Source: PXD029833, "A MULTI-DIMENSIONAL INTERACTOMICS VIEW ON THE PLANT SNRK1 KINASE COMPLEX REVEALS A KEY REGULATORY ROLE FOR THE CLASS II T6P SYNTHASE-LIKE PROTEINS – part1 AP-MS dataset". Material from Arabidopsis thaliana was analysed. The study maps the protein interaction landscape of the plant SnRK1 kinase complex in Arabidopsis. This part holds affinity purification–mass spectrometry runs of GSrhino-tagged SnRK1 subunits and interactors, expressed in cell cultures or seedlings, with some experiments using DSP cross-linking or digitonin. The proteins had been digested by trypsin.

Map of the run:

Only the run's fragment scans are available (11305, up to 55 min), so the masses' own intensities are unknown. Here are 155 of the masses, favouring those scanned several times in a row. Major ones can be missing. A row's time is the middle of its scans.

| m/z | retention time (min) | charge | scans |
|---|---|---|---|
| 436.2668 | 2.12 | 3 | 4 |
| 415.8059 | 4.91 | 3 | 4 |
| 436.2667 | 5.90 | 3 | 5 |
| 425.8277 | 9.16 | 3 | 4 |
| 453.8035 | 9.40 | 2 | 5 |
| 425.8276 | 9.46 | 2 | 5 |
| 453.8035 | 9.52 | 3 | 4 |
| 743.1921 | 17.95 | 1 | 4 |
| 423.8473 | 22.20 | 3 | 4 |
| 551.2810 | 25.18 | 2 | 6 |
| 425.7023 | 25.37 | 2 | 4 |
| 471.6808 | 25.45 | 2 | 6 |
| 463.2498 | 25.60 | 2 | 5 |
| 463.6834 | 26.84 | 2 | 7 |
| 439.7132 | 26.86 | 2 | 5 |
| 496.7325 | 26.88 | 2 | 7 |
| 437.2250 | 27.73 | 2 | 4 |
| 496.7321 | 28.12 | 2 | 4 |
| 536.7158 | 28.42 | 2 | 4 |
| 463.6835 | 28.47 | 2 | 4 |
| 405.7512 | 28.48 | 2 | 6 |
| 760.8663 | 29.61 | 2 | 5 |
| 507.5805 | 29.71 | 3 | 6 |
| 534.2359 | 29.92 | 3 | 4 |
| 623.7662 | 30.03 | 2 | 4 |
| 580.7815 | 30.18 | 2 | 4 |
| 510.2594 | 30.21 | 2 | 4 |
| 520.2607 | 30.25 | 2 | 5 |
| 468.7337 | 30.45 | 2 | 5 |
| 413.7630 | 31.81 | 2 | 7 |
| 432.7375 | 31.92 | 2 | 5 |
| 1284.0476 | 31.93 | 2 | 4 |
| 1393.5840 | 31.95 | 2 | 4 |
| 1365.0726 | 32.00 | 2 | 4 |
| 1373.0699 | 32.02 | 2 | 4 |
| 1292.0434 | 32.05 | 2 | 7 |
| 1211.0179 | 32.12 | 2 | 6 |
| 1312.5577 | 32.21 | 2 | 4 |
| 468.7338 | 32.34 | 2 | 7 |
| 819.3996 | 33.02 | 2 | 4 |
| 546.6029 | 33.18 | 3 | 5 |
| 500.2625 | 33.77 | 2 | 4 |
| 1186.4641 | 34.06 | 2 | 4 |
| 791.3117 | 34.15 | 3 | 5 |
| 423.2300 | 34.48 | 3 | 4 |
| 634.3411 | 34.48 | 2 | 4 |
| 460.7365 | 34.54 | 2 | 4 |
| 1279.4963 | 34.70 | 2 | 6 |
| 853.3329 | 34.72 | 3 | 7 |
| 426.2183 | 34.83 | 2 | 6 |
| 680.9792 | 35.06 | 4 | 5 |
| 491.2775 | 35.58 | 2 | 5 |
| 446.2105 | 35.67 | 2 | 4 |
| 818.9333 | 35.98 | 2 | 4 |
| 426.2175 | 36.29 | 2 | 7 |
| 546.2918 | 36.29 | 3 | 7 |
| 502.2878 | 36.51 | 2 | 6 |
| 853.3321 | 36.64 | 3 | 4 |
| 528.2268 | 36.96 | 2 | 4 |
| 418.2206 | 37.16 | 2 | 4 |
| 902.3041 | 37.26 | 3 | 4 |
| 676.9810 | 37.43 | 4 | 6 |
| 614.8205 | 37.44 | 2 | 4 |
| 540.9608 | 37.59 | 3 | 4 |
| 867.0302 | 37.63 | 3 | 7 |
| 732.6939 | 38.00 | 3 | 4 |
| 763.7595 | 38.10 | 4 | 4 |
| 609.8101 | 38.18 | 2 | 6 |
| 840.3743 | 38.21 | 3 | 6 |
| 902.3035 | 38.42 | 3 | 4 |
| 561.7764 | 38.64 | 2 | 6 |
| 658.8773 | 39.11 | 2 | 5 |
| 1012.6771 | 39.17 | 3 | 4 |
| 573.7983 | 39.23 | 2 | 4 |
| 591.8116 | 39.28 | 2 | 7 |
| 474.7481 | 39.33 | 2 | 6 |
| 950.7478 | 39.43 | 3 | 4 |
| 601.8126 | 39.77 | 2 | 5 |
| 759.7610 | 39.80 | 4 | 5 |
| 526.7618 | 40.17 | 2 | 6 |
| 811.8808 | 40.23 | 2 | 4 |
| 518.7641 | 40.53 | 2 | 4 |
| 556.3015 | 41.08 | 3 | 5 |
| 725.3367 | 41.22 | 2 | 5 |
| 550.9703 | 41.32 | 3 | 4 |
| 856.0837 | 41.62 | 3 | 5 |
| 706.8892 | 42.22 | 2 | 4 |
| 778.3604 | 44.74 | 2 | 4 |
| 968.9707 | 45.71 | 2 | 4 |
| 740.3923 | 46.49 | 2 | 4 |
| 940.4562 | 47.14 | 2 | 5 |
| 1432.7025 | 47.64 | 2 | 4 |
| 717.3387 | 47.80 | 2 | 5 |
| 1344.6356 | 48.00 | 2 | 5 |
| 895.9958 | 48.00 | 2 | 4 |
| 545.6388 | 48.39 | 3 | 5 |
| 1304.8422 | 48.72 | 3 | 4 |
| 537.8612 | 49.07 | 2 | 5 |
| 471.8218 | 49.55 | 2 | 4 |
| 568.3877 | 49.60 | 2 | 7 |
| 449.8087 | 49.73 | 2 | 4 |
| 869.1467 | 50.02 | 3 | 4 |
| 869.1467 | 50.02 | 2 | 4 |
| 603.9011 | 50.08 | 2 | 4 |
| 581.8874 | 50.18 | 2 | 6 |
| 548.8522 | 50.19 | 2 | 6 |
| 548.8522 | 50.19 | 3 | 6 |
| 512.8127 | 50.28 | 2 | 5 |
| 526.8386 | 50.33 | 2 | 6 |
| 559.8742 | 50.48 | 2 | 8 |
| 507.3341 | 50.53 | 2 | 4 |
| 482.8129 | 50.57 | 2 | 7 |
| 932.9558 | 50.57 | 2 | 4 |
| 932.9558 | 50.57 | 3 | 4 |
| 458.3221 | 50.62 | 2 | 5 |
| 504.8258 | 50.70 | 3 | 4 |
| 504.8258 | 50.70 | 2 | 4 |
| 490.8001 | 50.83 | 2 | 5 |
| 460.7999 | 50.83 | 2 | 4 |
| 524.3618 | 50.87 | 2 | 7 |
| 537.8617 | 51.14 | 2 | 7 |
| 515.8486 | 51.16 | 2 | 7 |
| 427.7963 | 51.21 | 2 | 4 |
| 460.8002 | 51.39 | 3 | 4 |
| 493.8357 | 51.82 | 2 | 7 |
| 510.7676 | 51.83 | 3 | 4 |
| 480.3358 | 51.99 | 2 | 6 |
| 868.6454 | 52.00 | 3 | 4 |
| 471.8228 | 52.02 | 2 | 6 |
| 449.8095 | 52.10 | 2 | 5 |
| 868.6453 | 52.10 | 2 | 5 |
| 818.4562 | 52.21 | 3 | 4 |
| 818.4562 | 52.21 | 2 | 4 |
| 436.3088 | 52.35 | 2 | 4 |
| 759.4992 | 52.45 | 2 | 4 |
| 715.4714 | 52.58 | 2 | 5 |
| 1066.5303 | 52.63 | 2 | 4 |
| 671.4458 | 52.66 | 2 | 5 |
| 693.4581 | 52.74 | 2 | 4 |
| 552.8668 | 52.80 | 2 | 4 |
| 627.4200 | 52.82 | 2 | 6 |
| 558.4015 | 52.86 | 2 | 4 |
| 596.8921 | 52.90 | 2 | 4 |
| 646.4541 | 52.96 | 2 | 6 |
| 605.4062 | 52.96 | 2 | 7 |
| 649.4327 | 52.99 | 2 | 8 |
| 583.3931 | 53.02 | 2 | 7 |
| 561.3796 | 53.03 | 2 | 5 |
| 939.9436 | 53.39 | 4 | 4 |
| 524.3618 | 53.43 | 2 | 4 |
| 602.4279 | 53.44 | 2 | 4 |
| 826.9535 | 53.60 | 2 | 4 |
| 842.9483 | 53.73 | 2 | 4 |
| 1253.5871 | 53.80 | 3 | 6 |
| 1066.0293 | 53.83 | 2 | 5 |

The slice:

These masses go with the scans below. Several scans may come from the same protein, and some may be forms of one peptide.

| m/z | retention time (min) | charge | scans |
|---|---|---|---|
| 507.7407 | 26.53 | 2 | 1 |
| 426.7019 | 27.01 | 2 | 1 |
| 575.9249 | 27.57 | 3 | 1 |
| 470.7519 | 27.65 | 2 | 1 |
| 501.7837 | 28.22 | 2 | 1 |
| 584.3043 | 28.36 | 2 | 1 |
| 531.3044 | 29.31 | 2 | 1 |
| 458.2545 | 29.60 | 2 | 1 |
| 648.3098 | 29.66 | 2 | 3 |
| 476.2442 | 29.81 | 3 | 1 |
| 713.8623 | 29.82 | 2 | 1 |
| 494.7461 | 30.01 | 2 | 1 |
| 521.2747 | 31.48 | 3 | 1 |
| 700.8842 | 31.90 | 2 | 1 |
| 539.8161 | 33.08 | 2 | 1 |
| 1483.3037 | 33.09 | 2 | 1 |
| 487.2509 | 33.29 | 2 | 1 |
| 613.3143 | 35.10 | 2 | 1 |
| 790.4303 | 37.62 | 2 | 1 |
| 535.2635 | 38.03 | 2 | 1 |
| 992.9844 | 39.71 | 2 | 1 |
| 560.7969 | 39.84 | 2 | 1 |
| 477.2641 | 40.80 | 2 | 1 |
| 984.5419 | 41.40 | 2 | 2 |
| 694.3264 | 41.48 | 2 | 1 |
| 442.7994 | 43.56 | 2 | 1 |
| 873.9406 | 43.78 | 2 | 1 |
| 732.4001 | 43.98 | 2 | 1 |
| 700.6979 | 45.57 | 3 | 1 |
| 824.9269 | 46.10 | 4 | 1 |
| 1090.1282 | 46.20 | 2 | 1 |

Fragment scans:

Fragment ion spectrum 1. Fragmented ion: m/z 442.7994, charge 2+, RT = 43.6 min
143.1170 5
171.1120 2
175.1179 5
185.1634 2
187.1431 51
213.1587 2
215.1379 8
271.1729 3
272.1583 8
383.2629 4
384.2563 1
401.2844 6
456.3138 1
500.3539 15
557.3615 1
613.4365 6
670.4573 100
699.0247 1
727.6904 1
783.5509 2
Annotation: 175.12 y1 | 401.28 y3 | 500.35 y4 | 613.44 y5 | 670.46 y6 | 215.14 b2 | 272.16 b3 | 271.17 y2-NH3 | 384.26 y3-NH3 | 187.14 a2 | 143.12 int. LG-CO | 171.11 int. LG | 185.16 int. LV-CO | 213.16 int. LV | 383.26 int. LGLV
Proposed sequence: TLGLVLLR [99%]
Protein: Small nuclear ribonucleoprotein-associated protein (At4g20440, A0A384KCA8)

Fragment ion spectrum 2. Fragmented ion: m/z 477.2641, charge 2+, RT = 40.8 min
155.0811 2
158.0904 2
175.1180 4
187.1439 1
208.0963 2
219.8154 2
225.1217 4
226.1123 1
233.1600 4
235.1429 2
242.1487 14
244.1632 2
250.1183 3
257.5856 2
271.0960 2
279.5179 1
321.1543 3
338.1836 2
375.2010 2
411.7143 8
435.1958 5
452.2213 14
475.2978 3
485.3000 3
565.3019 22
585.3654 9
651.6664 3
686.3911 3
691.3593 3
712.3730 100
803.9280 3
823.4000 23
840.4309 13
Annotation: 175.12 y1 | 338.18 y2 | 452.22 y3 | 565.30 y4 | 712.37 y5 | 840.43 y6 | 242.15 b2 | 158.09 y1-NH3 | 321.15 y2-NH3 | 435.20 y3-NH3 | 823.40 y6-NH3 | 225.12 b2-NH3 | 375.20 int. FIN
Proposed sequence: LQFINYR [99%]
Protein: Small nuclear ribonucleoprotein-associated protein (At4g20440, A0A384KCA8)

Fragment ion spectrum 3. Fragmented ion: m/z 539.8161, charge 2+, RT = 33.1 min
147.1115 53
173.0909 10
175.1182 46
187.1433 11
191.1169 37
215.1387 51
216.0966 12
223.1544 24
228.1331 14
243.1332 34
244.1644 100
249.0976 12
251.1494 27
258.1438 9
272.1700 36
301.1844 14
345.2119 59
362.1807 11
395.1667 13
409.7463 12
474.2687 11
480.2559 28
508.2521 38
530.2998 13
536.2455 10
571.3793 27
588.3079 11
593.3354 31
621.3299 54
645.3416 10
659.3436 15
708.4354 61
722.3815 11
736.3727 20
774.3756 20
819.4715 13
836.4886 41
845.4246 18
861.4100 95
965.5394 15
Annotation: 147.11 y1 | 244.16 y2 | 345.21 y3 | 571.38 y5 | 708.44 y6 | 836.49 y7 | 965.54 y8 | 243.13 b2 | 508.25 b4 | 621.33 b5 | 819.47 y7-NH3 | 409.75 y7-H2O++ | 474.27 y8-H2O++ | 215.14 a2 | 480.26 a4 | 593.34 a5 | 223.15 int. HL-CO | 251.15 int. HL | 395.17 int. EQH
Proposed sequence: IEQHLITPK [99%]
Protein: GTP-binding protein ERG (ERG, O82653)

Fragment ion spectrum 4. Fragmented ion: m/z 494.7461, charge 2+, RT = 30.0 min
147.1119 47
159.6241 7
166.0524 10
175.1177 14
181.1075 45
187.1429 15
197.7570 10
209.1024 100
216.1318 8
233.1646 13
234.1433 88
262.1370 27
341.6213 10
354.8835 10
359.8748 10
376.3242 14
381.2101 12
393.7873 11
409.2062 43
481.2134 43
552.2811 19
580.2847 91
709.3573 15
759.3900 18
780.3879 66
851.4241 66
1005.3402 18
Annotation: 147.11 y1 | 262.14 y2 | 409.21 y3 | 709.36 y6 | 780.39 y7 | 851.42 y8 | 209.10 b2 | 481.21 b5 | 580.28 b6 | 181.11 a2
Proposed sequence: HAASNVFDK [99%]
Protein: Uncharacterized protein (AXX17_At3g44550, A0A178V8C7)

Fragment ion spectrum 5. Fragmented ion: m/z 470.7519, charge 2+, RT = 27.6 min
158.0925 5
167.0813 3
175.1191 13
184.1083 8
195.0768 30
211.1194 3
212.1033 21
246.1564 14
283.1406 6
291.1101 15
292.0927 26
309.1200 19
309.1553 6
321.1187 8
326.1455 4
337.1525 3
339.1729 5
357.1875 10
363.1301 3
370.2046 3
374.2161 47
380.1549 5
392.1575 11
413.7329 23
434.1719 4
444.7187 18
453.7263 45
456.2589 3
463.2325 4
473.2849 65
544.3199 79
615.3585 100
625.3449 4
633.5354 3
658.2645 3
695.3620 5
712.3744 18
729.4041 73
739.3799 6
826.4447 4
Annotation: 175.12 y1 | 246.16 y2 | 374.22 y3 | 473.28 y4 | 544.32 y5 | 615.36 y6 | 729.40 y7 | 826.44 y8 | 413.73 y8++ | 212.10 b2 | 326.15 b3 | 158.09 y1-NH3 | 357.19 y3-NH3 | 456.26 y4-NH3 | 712.37 y7-NH3 | 195.08 b2-NH3 | 309.12 b3-NH3 | 380.15 b4-NH3 | 184.11 a2 | 283.14 int. PNA
Proposed sequence: NPNAAVQAR [99%]
Protein: U1 small nuclear ribonucleoprotein 70 kDa (RNU1, Q42404)

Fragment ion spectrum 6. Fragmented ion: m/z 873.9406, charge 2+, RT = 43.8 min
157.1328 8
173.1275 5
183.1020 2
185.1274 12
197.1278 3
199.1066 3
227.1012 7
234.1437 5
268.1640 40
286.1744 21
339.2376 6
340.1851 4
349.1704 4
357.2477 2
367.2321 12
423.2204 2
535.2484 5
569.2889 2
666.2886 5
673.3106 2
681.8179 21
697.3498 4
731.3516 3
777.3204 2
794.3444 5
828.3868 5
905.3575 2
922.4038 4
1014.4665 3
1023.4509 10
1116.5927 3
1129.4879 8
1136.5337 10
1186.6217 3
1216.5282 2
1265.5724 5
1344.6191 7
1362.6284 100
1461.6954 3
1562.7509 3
Annotation: 234.14 y2 | 349.17 y3 | 535.25 y4 | 666.29 y5 | 794.34 y6 | 922.40 y7 | 1023.45 y8 | 1136.53 y9 | 1265.57 y10 | 1362.63 y11 | 681.82 y11++ | 1461.70 y12 | 731.35 y12++ | 1562.75 y13 | 185.13 b2 | 286.17 b3 | 777.32 y6-NH3 | 1344.62 y11-H2O | 673.31 y11-NH3++ | 268.16 b3-H2O | 367.23 b4-H2O | 157.13 a2 | 197.13 int. VP | 199.11 int. PE-CO | 227.10 int. PE | 340.19 int. PEL | 569.29 int. PELTQ | 697.35 int. PELTQQ
Proposed sequence: ALTVPELTQQMWDSK [99%]
Protein: Tubulin beta-6 chain (TUBB6, P29514)

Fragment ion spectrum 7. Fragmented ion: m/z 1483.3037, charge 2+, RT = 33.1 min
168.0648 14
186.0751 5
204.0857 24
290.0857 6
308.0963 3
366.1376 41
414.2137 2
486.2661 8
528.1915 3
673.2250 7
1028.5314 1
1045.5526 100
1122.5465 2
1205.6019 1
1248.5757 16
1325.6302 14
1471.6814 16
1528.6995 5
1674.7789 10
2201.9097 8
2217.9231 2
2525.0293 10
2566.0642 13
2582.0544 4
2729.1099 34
Annotation: no ion series assigned
Proposed sequence: none found

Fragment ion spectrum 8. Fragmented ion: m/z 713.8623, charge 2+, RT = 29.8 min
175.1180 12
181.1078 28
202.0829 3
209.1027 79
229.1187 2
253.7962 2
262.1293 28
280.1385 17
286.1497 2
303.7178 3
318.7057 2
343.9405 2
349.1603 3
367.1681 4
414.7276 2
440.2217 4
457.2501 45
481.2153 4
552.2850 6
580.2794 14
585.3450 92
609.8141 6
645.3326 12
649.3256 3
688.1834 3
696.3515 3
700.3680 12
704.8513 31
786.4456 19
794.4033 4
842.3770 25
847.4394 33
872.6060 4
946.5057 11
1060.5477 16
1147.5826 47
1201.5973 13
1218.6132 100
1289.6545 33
Compared with scan 4, the neutral mass is about 438.23 Da heavier. Recurring here: scan 4's b2, b5 and b6. Moved by the same mass: that scan's y1 to 585.35 (y5 here), y2 to 700.37 (y6 here), y3 to 847.44 (y7 here), y6 to 1147.58 (y10 here), y7 to 1218.61 (y11 here).
Annotation: 175.12 y1 | 457.25 y4 | 585.35 y5 | 700.37 y6 | 847.44 y7 | 946.51 y8 | 1060.55 y9 | 1147.58 y10 | 1218.61 y11 | 609.81 y11++ | 1289.65 y12 | 645.33 y12++ | 209.10 b2 | 280.14 b3 | 367.17 b4 | 481.22 b5 | 580.28 b6 | 842.38 b8 | 286.15 y2-NH3 | 440.22 y4-NH3 | 1201.60 y11-NH3 | 262.13 b3-H2O | 349.16 b4-H2O | 181.11 a2 | 552.29 a6 | 704.85 p-H2O++ | 202.08 int. SN
Proposed sequence: HAASNVFDKPGQR [99%]
Protein: Uncharacterized protein (AXX17_At3g44550, A0A178V8C7)

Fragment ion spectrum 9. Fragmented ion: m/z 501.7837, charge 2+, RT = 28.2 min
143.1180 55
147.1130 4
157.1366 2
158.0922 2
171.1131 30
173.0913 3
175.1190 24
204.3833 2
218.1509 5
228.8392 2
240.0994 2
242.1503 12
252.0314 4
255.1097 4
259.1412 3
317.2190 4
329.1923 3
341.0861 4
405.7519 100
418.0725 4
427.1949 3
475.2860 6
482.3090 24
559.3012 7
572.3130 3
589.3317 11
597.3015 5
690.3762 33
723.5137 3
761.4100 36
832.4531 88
Annotation: 147.11 y1 | 218.15 y2 | 317.22 y3 | 475.29 y5 | 589.33 y6 | 690.38 y7 | 761.41 y8 | 832.45 y9 | 171.11 b2 | 242.15 b3 | 143.12 a2 | 173.09 int. AT
Proposed sequence: AVAATNGTVAK [99%]
Protein: Nucleolin 1 (NUCL1, Q9FVQ1)

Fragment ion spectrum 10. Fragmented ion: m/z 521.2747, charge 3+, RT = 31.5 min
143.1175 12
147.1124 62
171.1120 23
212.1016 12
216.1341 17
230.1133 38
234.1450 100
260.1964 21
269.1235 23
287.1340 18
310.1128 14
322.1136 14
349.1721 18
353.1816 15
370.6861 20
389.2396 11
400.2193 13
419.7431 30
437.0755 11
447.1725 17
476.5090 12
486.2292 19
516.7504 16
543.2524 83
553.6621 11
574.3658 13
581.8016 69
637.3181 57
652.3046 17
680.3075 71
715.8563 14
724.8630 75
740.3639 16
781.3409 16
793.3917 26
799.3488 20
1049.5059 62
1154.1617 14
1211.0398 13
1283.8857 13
Annotation: 147.11 y1 | 234.15 y2 | 349.17 y3 | 486.23 y4 | 543.25 y5 | 680.31 y6 | 793.39 y7 | 1049.51 y9 | 581.80 y10++ | 724.86 y13++ | 171.11 b2 | 400.22 b4 | 216.13 y2-H2O | 516.75 y9-NH3++ | 637.32 y11-NH3++ | 715.86 y13-H2O++ | 143.12 a2 | 212.10 int. TQ-H2O | 230.11 int. TQ | 269.12 int. GTQ-H2O | 287.13 int. GTQ | 310.11 int. GHD | 447.17 int. HGHD
Proposed sequence: LGTQLQQLHGHDSK [99%]
Protein: N(6)-adenosine-methyltransferase MT-A70-like (MTA, O82486)

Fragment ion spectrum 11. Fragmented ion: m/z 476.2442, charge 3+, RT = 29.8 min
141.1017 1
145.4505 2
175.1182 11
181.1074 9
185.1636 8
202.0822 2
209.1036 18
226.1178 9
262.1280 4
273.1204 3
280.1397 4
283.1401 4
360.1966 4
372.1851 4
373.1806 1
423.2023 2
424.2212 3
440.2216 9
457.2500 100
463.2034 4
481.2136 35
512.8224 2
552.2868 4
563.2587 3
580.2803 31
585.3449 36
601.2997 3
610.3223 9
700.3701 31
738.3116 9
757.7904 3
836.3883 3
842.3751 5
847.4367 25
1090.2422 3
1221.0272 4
The same neutral mass as scan 8, in a different charge state and at about the same time. The peaks in common include scan 8's b5, b6, b8, y1, y4, y5, y6 and y7.
Annotation: 175.12 y1 | 360.20 y3 | 457.25 y4 | 585.34 y5 | 700.37 y6 | 847.44 y7 | 424.22 y7++ | 209.10 b2 | 280.14 b3 | 481.21 b5 | 580.28 b6 | 842.38 b8 | 440.22 y4-NH3 | 601.30 y11-NH3++ | 262.13 b3-H2O | 463.20 b5-H2O | 563.26 b6-NH3 | 181.11 a2 | 552.29 a6 | 202.08 int. SN | 273.12 int. ASN | 283.14 int. PGQ | 372.19 int. ASNV
Proposed sequence: HAASNVFDKPGQR [99%]
Protein: Uncharacterized protein (AXX17_At3g44550, A0A178V8C7)

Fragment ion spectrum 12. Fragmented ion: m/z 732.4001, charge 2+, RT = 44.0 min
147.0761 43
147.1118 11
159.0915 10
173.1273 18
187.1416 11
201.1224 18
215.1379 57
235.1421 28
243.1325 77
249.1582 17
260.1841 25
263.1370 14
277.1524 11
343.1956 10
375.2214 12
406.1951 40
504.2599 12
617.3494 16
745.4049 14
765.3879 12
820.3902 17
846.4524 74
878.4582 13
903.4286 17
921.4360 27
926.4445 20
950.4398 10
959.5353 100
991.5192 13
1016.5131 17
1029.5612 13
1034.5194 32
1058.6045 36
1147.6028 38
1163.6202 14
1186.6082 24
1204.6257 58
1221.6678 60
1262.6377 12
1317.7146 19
Annotation: 147.11 y1 | 375.22 y3 | 504.26 y4 | 617.35 y5 | 745.40 y6 | 846.45 y7 | 959.54 y8 | 1058.60 y9 | 1221.67 y10 | 243.13 b2 | 406.20 b3 | 215.14 a2 | 235.14 int. YV-CO | 263.14 int. YV | 343.20 int. LTQ
Proposed sequence: LEYVLTQLEDLK [99%]
Protein: Mediator of RNA polymerase II transcription subunit 11 (MED11, Q6ID77)

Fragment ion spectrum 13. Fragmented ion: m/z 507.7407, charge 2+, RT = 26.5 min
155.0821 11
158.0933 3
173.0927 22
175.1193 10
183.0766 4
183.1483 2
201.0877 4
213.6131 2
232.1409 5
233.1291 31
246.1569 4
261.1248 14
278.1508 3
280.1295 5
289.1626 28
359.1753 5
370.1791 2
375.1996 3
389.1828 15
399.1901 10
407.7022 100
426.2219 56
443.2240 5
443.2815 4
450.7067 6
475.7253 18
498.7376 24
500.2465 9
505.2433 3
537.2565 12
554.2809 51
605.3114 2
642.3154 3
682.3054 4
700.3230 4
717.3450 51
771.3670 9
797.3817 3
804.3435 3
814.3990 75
Annotation: 175.12 y1 | 232.14 y2 | 289.16 y3 | 426.22 y4 | 213.61 y4++ | 554.28 y5 | 717.35 y6 | 359.18 y6++ | 814.40 y7 | 407.70 y7++ | 443.22 y8++ | 201.09 b2 | 158.09 y1-NH3 | 537.26 y5-NH3 | 700.32 y6-NH3 | 399.19 y7-NH3++ | 183.08 b2-H2O | 280.13 b3-H2O | 173.09 a2 | 498.74 p-H2O++ | 233.13 int. PY-CO | 261.12 int. PY | 389.18 int. PYQ
Proposed sequence: EAPYQHGGR [99%]
Protein: Uncharacterized protein (AXX17_At3g44550, A0A178V8C7)

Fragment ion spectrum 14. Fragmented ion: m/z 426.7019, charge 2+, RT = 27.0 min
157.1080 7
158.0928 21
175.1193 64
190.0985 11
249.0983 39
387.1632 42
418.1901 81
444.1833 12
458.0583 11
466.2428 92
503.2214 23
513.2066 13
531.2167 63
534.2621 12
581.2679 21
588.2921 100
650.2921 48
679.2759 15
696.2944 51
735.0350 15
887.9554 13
Annotation: 175.12 y1 | 466.24 y4 | 581.27 y5 | 696.29 y6 | 387.16 b3 | 444.18 b4 | 531.22 b5 | 157.11 y1-H2O | 158.09 y1-NH3 | 679.28 y6-NH3 | 513.21 b5-H2O | 503.22 a5 | 418.19 p-NH3++
Proposed sequence: RDDGSFR [99%]
Protein: Nucleolin 1 (NUCL1, Q9FVQ1)

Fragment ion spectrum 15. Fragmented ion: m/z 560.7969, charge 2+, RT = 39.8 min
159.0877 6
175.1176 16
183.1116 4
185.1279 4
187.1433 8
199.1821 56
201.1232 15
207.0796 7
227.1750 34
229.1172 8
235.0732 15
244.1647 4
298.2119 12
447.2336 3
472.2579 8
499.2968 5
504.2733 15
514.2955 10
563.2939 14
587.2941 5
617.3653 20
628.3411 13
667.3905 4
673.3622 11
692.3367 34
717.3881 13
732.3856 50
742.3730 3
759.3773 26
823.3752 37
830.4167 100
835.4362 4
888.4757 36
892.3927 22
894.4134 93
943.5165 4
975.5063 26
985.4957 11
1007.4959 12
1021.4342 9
Annotation: 175.12 y1 | 563.29 y4 | 692.34 y5 | 823.38 y6 | 894.41 y7 | 1007.50 y8 | 227.18 b2 | 298.21 b3 | 499.30 y4-CH4SO | 628.34 y5-CH4SO | 759.38 y6-CH4SO | 830.42 y7-CH4SO | 199.18 a2
Proposed sequence: LLAMEQM[Oxidation]LR [99%]
Protein: Probable alpha,alpha-trehalose-phosphate synthase [UDP-forming] 7 (TPS7, Q9LMI0)
Likely also present: M[Oxidation]SGVDLELSR/2 at m/z 561.78, with 235.07 b2 | 504.27 y4 | 732.39 y6 | 888.48 y8 | 975.51 y9

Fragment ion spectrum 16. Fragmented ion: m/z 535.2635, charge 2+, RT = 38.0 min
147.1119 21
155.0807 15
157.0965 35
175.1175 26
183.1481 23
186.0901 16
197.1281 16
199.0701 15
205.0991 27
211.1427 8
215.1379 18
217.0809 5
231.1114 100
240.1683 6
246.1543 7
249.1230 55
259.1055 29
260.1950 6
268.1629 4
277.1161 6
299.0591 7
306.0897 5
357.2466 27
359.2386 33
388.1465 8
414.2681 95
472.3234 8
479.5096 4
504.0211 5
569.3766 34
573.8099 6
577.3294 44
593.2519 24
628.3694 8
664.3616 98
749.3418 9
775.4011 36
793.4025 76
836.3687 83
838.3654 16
Annotation: 147.11 y1 | 260.20 y2 | 357.25 y3 | 414.27 y4 | 577.33 y5 | 664.36 y6 | 793.40 y7 | 277.12 b2 | 259.11 b2-H2O | 388.15 b3-H2O | 249.12 a2 | 155.08 int. GP | 183.15 int. PI-CO | 199.07 int. ES-H2O | 211.14 int. PI | 217.08 int. ES | 268.16 int. GPI
Proposed sequence: EFESYGPIK [99%]
Protein: U1 small nuclear ribonucleoprotein 70 kDa (RNU1, Q42404)

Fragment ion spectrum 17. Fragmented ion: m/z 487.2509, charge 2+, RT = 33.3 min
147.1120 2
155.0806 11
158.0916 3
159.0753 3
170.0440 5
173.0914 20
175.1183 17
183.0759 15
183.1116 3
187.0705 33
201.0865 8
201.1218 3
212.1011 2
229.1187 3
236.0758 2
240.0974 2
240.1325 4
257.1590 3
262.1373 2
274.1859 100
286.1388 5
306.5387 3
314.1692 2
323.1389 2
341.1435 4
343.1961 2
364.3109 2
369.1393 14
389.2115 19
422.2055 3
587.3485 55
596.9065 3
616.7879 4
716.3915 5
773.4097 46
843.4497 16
Annotation: 175.12 y1 | 274.19 y2 | 389.21 y3 | 587.35 y5 | 716.39 y6 | 773.41 y7 | 201.09 b2 | 158.09 y1-NH3 | 257.16 y2-NH3 | 183.08 b2-H2O | 240.10 b3-H2O | 369.14 b4-H2O | 173.09 a2 | 159.08 int. GE-CO | 187.07 int. GE | 201.12 int. EV-CO | 229.12 int. EV | 286.14 int. GEV | 314.17 int. VVD
Proposed sequence: EAGEVVDVR [99%]
Protein: Nucleolin 1 (NUCL1, Q9FVQ1) (or a close relative)

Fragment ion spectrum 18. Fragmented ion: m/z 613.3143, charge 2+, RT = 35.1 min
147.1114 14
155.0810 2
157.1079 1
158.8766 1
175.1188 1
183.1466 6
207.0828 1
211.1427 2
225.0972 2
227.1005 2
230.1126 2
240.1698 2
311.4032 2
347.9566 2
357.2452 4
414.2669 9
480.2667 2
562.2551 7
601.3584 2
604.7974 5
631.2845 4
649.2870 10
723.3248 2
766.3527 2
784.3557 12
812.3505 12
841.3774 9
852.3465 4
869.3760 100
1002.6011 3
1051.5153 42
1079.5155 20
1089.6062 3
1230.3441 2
Compared with scan 16, the neutral mass is about 156.10 Da heavier. Recurring here: scan 16's y1, y3 and y4.
Annotation: 147.11 y1 | 357.25 y3 | 414.27 y4 | 562.26 b4 | 649.29 b5 | 812.35 b6 | 869.38 b7 | 1079.52 b9 | 631.28 b5-H2O | 852.35 b7-NH3 | 784.36 a6 | 841.38 a7 | 1051.52 a9 | 604.80 p-NH3++ | 155.08 int. GP | 183.15 int. PI-CO | 211.14 int. PI
Proposed sequence: REFESYGPIK [99%]
Protein: U1 small nuclear ribonucleoprotein 70 kDa (RNU1, Q42404)

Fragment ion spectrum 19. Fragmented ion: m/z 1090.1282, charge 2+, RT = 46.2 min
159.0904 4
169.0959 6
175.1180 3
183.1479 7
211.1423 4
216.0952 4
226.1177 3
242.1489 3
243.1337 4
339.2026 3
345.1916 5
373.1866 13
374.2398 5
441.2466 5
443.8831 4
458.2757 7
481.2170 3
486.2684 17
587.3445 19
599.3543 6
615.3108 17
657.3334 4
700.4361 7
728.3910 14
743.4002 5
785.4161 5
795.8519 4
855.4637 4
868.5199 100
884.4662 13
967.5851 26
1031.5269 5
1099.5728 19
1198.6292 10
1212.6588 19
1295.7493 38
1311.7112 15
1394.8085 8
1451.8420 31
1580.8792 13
Annotation: 374.24 y3 | 587.34 y6 | 700.44 y7 | 868.52 y9 | 967.59 y10 | 1295.75 y13 | 1394.81 y14 | 1451.84 y15 | 1580.88 y16 | 211.14 b2 | 339.20 b4 | 486.27 b5 | 599.35 b6 | 728.39 b7 | 785.42 b8 | 884.47 b9 | 1099.57 b11 | 1212.66 b12 | 1311.71 b13 | 183.15 a2 | 458.28 a5 | 169.10 int. PA | 216.10 int. TN | 226.12 int. PAG | 242.15 int. ALG | 243.13 int. LE | 373.19 int. PAGF | 615.31 int. PAGFLE
Proposed sequence: IPAGFLEGVTNIVPALGGVNLK [99%]
Protein: hypothetical protein (AT9943_LOCUS9304, A0A7G2EH17)

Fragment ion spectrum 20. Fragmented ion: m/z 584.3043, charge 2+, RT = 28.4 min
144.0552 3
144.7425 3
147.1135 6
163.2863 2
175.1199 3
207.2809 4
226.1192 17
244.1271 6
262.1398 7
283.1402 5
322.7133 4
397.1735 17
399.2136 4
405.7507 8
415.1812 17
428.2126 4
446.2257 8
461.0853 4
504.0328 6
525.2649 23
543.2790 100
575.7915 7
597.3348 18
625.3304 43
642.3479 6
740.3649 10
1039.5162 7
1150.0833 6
Annotation: 147.11 y1 | 262.14 y2 | 446.23 y4 | 543.28 y5 | 642.35 y6 | 1039.52 y10 | 244.13 b2 | 625.33 b6 | 428.21 y4-H2O | 525.26 y5-H2O | 226.12 b2-H2O | 283.14 b3-H2O | 597.33 a6 | 575.79 p-NH3++ | 397.17 int. PPSD
Proposed sequence: KDGPQVPPSDK [99%]
Protein: Protein decapping 5 (DCP5, Q9C658)

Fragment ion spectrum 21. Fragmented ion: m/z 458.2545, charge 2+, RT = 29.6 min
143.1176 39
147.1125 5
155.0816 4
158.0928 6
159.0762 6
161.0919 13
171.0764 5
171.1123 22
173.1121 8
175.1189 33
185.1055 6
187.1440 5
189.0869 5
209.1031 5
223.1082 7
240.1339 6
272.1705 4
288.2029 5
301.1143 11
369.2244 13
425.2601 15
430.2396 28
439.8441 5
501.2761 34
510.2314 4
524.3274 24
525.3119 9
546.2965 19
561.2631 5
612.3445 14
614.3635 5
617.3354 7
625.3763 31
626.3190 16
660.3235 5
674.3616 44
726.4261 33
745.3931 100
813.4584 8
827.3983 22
Annotation: 175.12 y1 | 288.20 y2 | 546.30 y5 | 617.34 y6 | 674.36 y7 | 745.39 y8 | 171.11 b2 | 158.09 y1-NH3 | 143.12 a2 | 159.08 int. AS
Proposed sequence: AVAGASGNLR [99%]
Protein: G patch domain-containing protein TGH (TGH, Q8GXN9)
Likely also present: AGGDIAPTGR/2 at m/z 457.74, with 301.11 b4 | 430.24 y4 | 501.28 y5 | 614.36 y6

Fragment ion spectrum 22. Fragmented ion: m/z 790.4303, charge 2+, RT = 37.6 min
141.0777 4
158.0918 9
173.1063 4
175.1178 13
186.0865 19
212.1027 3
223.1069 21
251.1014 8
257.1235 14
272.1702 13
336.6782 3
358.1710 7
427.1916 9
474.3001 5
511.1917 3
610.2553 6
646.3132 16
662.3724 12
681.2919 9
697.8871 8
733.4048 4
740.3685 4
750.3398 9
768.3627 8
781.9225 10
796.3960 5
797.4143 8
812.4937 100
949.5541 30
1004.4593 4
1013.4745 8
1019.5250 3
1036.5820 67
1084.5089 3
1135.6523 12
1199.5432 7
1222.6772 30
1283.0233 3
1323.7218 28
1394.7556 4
Annotation: 175.12 y1 | 474.30 y4 | 812.49 y7 | 949.55 y8 | 1036.58 y9 | 1135.65 y10 | 1222.68 y11 | 1323.72 y12 | 662.37 y12++ | 1394.76 y13 | 697.89 y13++ | 733.40 y14++ | 186.09 b2 | 257.12 b3 | 358.17 b4 | 768.36 b8 | 427.19 b5-H2O | 750.34 b8-H2O | 158.09 a2 | 740.37 a8 | 781.92 p-NH3++
Proposed sequence: NAATSVSHPQLSVLR [99%]
Protein: Uncharacterized protein (AXX17_At3g44550, A0A178V8C7)

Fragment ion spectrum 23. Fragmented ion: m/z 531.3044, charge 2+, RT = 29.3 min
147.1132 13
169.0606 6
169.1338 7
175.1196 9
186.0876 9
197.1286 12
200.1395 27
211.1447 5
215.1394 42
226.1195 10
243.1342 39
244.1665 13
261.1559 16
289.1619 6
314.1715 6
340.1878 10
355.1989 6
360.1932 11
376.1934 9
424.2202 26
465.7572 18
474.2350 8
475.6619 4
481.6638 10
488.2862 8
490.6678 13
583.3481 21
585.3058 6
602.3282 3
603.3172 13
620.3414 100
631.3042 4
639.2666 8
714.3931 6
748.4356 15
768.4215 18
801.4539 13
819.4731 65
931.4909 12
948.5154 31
Annotation: 147.11 y1 | 261.16 y2 | 424.22 y3 | 620.34 y5 | 748.44 y6 | 819.47 y7 | 948.52 y8 | 243.13 b2 | 314.17 b3 | 801.45 b7 | 603.32 y5-NH3 | 931.49 y8-NH3 | 465.76 y8-H2O++ | 215.14 a2 | 169.13 int. PV-CO | 197.13 int. PV | 200.14 int. AK | 360.19 int. PVY | 474.24 int. PVYN | 488.29 int. KPVY
Proposed sequence: IEAKPVYNK [99%]
Protein: Protein decapping 5 (DCP5, Q9C658)

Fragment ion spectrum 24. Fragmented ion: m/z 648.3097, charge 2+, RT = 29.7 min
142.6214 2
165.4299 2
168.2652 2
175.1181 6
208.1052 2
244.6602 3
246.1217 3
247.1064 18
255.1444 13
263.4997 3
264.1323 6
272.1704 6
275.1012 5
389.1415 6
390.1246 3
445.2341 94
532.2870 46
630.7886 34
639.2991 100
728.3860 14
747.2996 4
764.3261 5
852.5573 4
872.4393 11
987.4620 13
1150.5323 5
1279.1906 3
Annotation: no ion series assigned
Proposed sequence: not identified

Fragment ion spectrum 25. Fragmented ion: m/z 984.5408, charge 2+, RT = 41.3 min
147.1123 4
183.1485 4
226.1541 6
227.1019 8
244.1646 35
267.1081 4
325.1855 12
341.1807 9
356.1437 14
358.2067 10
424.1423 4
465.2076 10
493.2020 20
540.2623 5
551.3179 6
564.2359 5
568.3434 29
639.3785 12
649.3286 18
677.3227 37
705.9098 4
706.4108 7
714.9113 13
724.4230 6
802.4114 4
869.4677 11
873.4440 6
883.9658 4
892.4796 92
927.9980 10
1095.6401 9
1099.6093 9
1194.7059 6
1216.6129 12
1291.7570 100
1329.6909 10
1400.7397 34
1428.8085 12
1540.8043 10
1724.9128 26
Annotation: 147.11 y1 | 244.16 y2 | 358.21 y3 | 568.34 y5 | 639.38 y6 | 869.47 y8 | 1095.64 y10 | 1194.71 y11 | 1291.76 y12 | 1428.81 y13 | 714.91 y13++ | 892.48 y16++ | 928.00 y17++ | 540.26 b5 | 677.32 b6 | 873.44 b8 | 1099.61 b10 | 1329.69 b12 | 1400.74 b13 | 1724.91 b16 | 226.15 y2-H2O | 341.18 y3-NH3 | 551.32 y5-NH3 | 705.91 y13-H2O++ | 883.97 y16-NH3++ | 649.33 a6 | 227.10 int. PE | 267.11 int. EH | 325.19 int. PLN | 356.14 int. PEE | 493.20 int. PEEH | 706.41 y13-H2O++ isotope
Proposed sequence: IAPEEHPVLLTEAPLNPK [99%]
Protein: Actin-8 (ACT8, Q96293) (or a close relative)

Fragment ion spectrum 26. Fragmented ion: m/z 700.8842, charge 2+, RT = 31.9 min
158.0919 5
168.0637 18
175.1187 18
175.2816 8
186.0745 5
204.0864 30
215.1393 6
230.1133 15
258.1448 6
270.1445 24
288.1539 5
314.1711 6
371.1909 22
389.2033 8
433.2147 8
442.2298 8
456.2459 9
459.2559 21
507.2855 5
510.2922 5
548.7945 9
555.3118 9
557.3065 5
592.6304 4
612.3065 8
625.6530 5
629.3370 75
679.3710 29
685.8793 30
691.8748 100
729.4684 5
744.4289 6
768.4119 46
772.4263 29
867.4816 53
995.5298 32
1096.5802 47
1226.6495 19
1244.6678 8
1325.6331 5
Annotation: 175.12 y1 | 433.21 y5 | 629.34 y7 | 557.31 y11++ | 288.15 b3 | 389.20 b4 | 772.43 b7 | 1226.65 b13 | 158.09 y1-NH3 | 612.31 y7-NH3 | 768.41 y8-NH3 | 867.48 y9-NH3 | 995.53 y10-NH3 | 1096.58 y11-NH3 | 548.79 y11-NH3++ | 270.14 b3-H2O | 371.19 b4-H2O | 691.87 p-H2O++ | 215.14 int. LT | 230.11 int. TQ
Proposed sequence: SSLTQVRPVSGGGR [90%]
Protein: Uncharacterized protein (AXX17_At3g44550, A0A178V8C7)

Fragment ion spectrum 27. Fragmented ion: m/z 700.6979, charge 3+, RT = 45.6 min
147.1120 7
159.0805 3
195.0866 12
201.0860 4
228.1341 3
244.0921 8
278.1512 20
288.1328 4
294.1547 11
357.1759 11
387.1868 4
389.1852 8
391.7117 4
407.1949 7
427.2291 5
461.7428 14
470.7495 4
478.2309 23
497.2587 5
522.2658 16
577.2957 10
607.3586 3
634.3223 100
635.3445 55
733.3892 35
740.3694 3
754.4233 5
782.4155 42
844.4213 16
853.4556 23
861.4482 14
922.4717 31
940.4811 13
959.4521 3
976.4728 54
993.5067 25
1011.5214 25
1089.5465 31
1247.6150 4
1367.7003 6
Annotation: no ion series assigned
Proposed sequence: unassigned

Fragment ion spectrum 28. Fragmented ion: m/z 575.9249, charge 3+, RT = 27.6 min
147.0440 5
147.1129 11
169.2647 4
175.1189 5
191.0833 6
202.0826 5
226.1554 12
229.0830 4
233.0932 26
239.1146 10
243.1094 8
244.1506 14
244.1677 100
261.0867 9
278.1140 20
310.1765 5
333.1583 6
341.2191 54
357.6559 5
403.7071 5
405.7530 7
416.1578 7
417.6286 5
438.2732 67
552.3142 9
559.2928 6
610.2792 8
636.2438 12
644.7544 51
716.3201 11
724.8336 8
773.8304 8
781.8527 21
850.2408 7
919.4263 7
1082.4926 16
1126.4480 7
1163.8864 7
Annotation: 147.11 y1 | 244.17 y2 | 341.22 y3 | 438.27 y4 | 552.31 y5 | 919.43 y8 | 1082.49 y9 | 610.28 y10++ | 724.83 y12++ | 781.85 y13++ | 278.11 b2 | 644.75 b10++ | 226.16 y2-H2O | 716.32 y12-NH3++ | 261.09 b2-NH3 | 636.24 b10-NH3++ | 239.11 int. TH | 243.11 int. NQ | 416.16 int. HYD
Proposed sequence: YNQTHYDHDNPPPK [99%]
Protein: Splicing factor Cactin (CTN, F4I2J8)

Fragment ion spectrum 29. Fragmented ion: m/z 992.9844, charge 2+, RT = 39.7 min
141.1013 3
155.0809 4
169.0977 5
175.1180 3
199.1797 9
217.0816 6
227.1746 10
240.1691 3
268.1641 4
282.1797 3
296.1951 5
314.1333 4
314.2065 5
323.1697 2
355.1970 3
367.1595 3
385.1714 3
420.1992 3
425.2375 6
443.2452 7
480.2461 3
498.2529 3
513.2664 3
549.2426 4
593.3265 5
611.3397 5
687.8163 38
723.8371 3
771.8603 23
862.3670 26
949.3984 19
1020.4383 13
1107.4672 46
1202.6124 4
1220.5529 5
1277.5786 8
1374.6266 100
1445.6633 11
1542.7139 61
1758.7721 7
Annotation: 175.12 y1 | 420.20 y3 | 549.24 y4 | 862.37 y7 | 949.40 y8 | 1020.44 y9 | 1107.47 y10 | 1220.55 y11 | 1277.58 y12 | 1374.63 y13 | 687.82 y13++ | 1445.66 y14 | 1542.71 y15 | 771.86 y15++ | 227.17 b2 | 314.21 b3 | 443.25 b4 | 611.34 b6 | 296.20 b3-H2O | 425.24 b4-H2O | 593.33 b6-H2O | 199.18 a2 | 141.10 int. PA-CO | 155.08 int. PG | 169.10 int. PA | 217.08 int. SE | 268.16 int. PGI | 314.13 int. SEP | 323.17 int. PAPG | 355.20 int. PGIS | 385.17 int. SEPA | 513.27 int. PGISAS
Proposed sequence: LLSEPAPGISASPSEENMR [99%]
Protein: Ubiquitin-conjugating enzyme E2 36 (UBC36, Q9FZ48)

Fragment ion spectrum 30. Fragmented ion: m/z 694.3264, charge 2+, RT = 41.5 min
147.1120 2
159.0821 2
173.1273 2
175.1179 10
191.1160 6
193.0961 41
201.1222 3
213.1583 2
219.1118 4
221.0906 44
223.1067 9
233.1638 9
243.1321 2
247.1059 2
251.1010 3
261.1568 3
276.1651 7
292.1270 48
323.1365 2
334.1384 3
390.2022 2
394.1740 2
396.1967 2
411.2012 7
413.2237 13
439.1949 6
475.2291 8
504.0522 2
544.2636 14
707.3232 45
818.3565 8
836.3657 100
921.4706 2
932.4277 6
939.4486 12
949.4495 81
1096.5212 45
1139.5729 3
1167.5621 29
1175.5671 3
Annotation: 175.12 y1 | 276.17 y2 | 413.22 y3 | 544.26 y4 | 707.32 y5 | 836.37 y6 | 949.45 y7 | 475.23 y7++ | 1096.52 y8 | 1167.56 y9 | 221.09 b2 | 292.13 b3 | 439.19 b4 | 396.20 y3-NH3 | 818.36 y6-H2O | 932.43 y7-NH3 | 193.10 a2 | 411.20 a4 | 191.12 int. AF-CO | 219.11 int. AF | 233.16 int. FI-CO | 243.13 int. IE | 261.16 int. FI | 390.20 int. FIE
Proposed sequence: GYAFIEYMHTR [99%]
Protein: U1 small nuclear ribonucleoprotein 70 kDa (RNU1, Q42404)

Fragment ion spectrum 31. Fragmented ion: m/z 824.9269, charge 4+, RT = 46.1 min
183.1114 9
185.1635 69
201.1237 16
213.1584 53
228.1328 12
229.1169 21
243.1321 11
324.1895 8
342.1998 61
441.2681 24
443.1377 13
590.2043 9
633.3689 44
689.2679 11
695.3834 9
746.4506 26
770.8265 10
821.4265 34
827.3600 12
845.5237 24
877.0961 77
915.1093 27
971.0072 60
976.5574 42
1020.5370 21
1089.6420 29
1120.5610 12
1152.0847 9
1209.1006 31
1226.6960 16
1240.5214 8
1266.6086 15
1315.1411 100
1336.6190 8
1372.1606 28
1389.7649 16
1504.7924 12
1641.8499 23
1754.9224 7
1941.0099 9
Annotation: 633.37 y5 | 746.45 y6 | 845.52 y7 | 976.56 y8 | 1089.64 y9 | 1226.70 y10 | 1389.76 y11 | 695.38 y11++ | 1504.79 y12 | 1641.85 y13 | 821.43 y13++ | 1754.92 y14 | 1941.01 y15 | 971.01 y15++ | 1020.54 y16++ | 1209.10 y19++ | 1266.61 y20++ | 1315.14 y21++ | 877.10 y21+++ | 1372.16 y22++ | 915.11 y22+++ | 213.16 b2 | 342.20 b3 | 441.27 b4 | 324.19 b3-H2O | 185.16 a2 | 201.12 int. EV-CO | 228.13 int. IN | 229.12 int. EV | 243.13 int. IE | 443.14 int. PDDD | 590.20 int. PDDDF | 689.27 int. PDDDFV
Proposed sequence: VIEVINPDDDFVWIHDYHLMVLPTFLR [99%]
Protein: Probable alpha,alpha-trehalose-phosphate synthase [UDP-forming] 7 (TPS7, Q9LMI0)

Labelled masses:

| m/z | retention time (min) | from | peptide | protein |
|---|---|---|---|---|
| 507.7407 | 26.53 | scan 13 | EAPYQHGGR | Uncharacterized protein (A0A178V8C7) |
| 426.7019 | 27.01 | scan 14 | RDDGSFR | NUCL1 |
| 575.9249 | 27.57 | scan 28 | YNQTHYDHDNPPPK | CTN |
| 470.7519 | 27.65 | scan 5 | NPNAAVQAR | RNU1 |
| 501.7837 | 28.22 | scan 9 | AVAATNGTVAK | NUCL1 |
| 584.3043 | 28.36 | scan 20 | KDGPQVPPSDK | DCP5 |
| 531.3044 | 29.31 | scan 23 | IEAKPVYNK | DCP5 |
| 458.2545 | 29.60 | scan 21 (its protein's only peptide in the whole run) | AVAGASGNLR | TGH (rests on one peptide) |
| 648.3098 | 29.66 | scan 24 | no label | - |
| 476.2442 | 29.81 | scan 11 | HAASNVFDKPGQR | Uncharacterized protein (A0A178V8C7) |
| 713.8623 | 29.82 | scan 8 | HAASNVFDKPGQR | Uncharacterized protein (A0A178V8C7) |
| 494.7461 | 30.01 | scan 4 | HAASNVFDK | Uncharacterized protein (A0A178V8C7) |
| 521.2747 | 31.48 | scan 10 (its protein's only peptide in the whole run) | LGTQLQQLHGHDSK | MTA (rests on one peptide) |
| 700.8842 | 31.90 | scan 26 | SSLTQVRPVSGGGR | Uncharacterized protein (A0A178V8C7) |
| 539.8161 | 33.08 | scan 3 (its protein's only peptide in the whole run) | IEQHLITPK | ERG (rests on one peptide) |
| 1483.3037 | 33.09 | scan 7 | no label | - |
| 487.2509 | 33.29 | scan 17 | EAGEVVDVR | NUCL1 (or a close relative) |
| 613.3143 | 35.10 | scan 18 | REFESYGPIK | RNU1 |
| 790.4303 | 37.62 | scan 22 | NAATSVSHPQLSVLR | Uncharacterized protein (A0A178V8C7) |
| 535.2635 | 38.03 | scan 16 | EFESYGPIK | RNU1 |
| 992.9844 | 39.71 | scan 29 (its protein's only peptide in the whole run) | LLSEPAPGISASPSEENMR | UBC36 (rests on one peptide) |
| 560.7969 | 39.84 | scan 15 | LLAMEQM[Oxidation]LR | TPS7 |
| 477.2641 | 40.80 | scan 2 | LQFINYR | Small nuclear ribonucleoprotein-associated protein (A0A384KCA8) |
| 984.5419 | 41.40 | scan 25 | IAPEEHPVLLTEAPLNPK | ACT8 (or a close relative) |
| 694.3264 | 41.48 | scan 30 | GYAFIEYMHTR | RNU1 |
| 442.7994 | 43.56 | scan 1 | TLGLVLLR | Small nuclear ribonucleoprotein-associated protein (A0A384KCA8) |
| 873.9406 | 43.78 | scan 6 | ALTVPELTQQMWDSK | TUBB6 |
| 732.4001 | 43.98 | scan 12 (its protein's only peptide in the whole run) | LEYVLTQLEDLK | MED11 (rests on one peptide) |
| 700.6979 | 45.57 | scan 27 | no label | - |
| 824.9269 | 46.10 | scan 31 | VIEVINPDDDFVWIHDYHLMVLPTFLR | TPS7 |
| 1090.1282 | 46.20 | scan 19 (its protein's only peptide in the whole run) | IPAGFLEGVTNIVPALGGVNLK | hypothetical protein (A0A7G2EH17) (rests on one peptide) |

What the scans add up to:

- Scans 1 and 2: 2 peptides of Small nuclear ribonucleoprotein-associated protein (At4g20440, A0A384KCA8). These scans cover residues 10-16 and 68-75 of its 257 residues.
- Scans 4, 8, 11, 13, 22 and 26: 5 peptides of Uncharacterized protein (AXX17_At3g44550, A0A178V8C7). These scans cover residues 326-338, 345-358, 413-421 and 1281-1295 of its 2221 residues.
- Scans 5, 16, 18 and 30: 4 peptides of U1 small nuclear ribonucleoprotein 70 kDa (RNU1, Q42404). These scans cover residues 11-19, 156-165 and 180-190 of its 427 residues.
- Scans 9, 14 and 17: 3 peptides of Nucleolin 1 (NUCL1, Q9FVQ1). These scans cover residues 107-117, 319-327 and 332-338 of its 557 residues. 1 of the peptides could also come from a close relative.
- Scans 15 and 31: 2 peptides of Probable alpha,alpha-trehalose-phosphate synthase [UDP-forming] 7 (TPS7, Q9LMI0). These scans cover residues 189-215 and 351-359 of its 851 residues.
- Scans 20 and 23: 2 peptides of Protein decapping 5 (DCP5, Q9C658). These scans cover residues 61-71 and 508-516 of its 611 residues.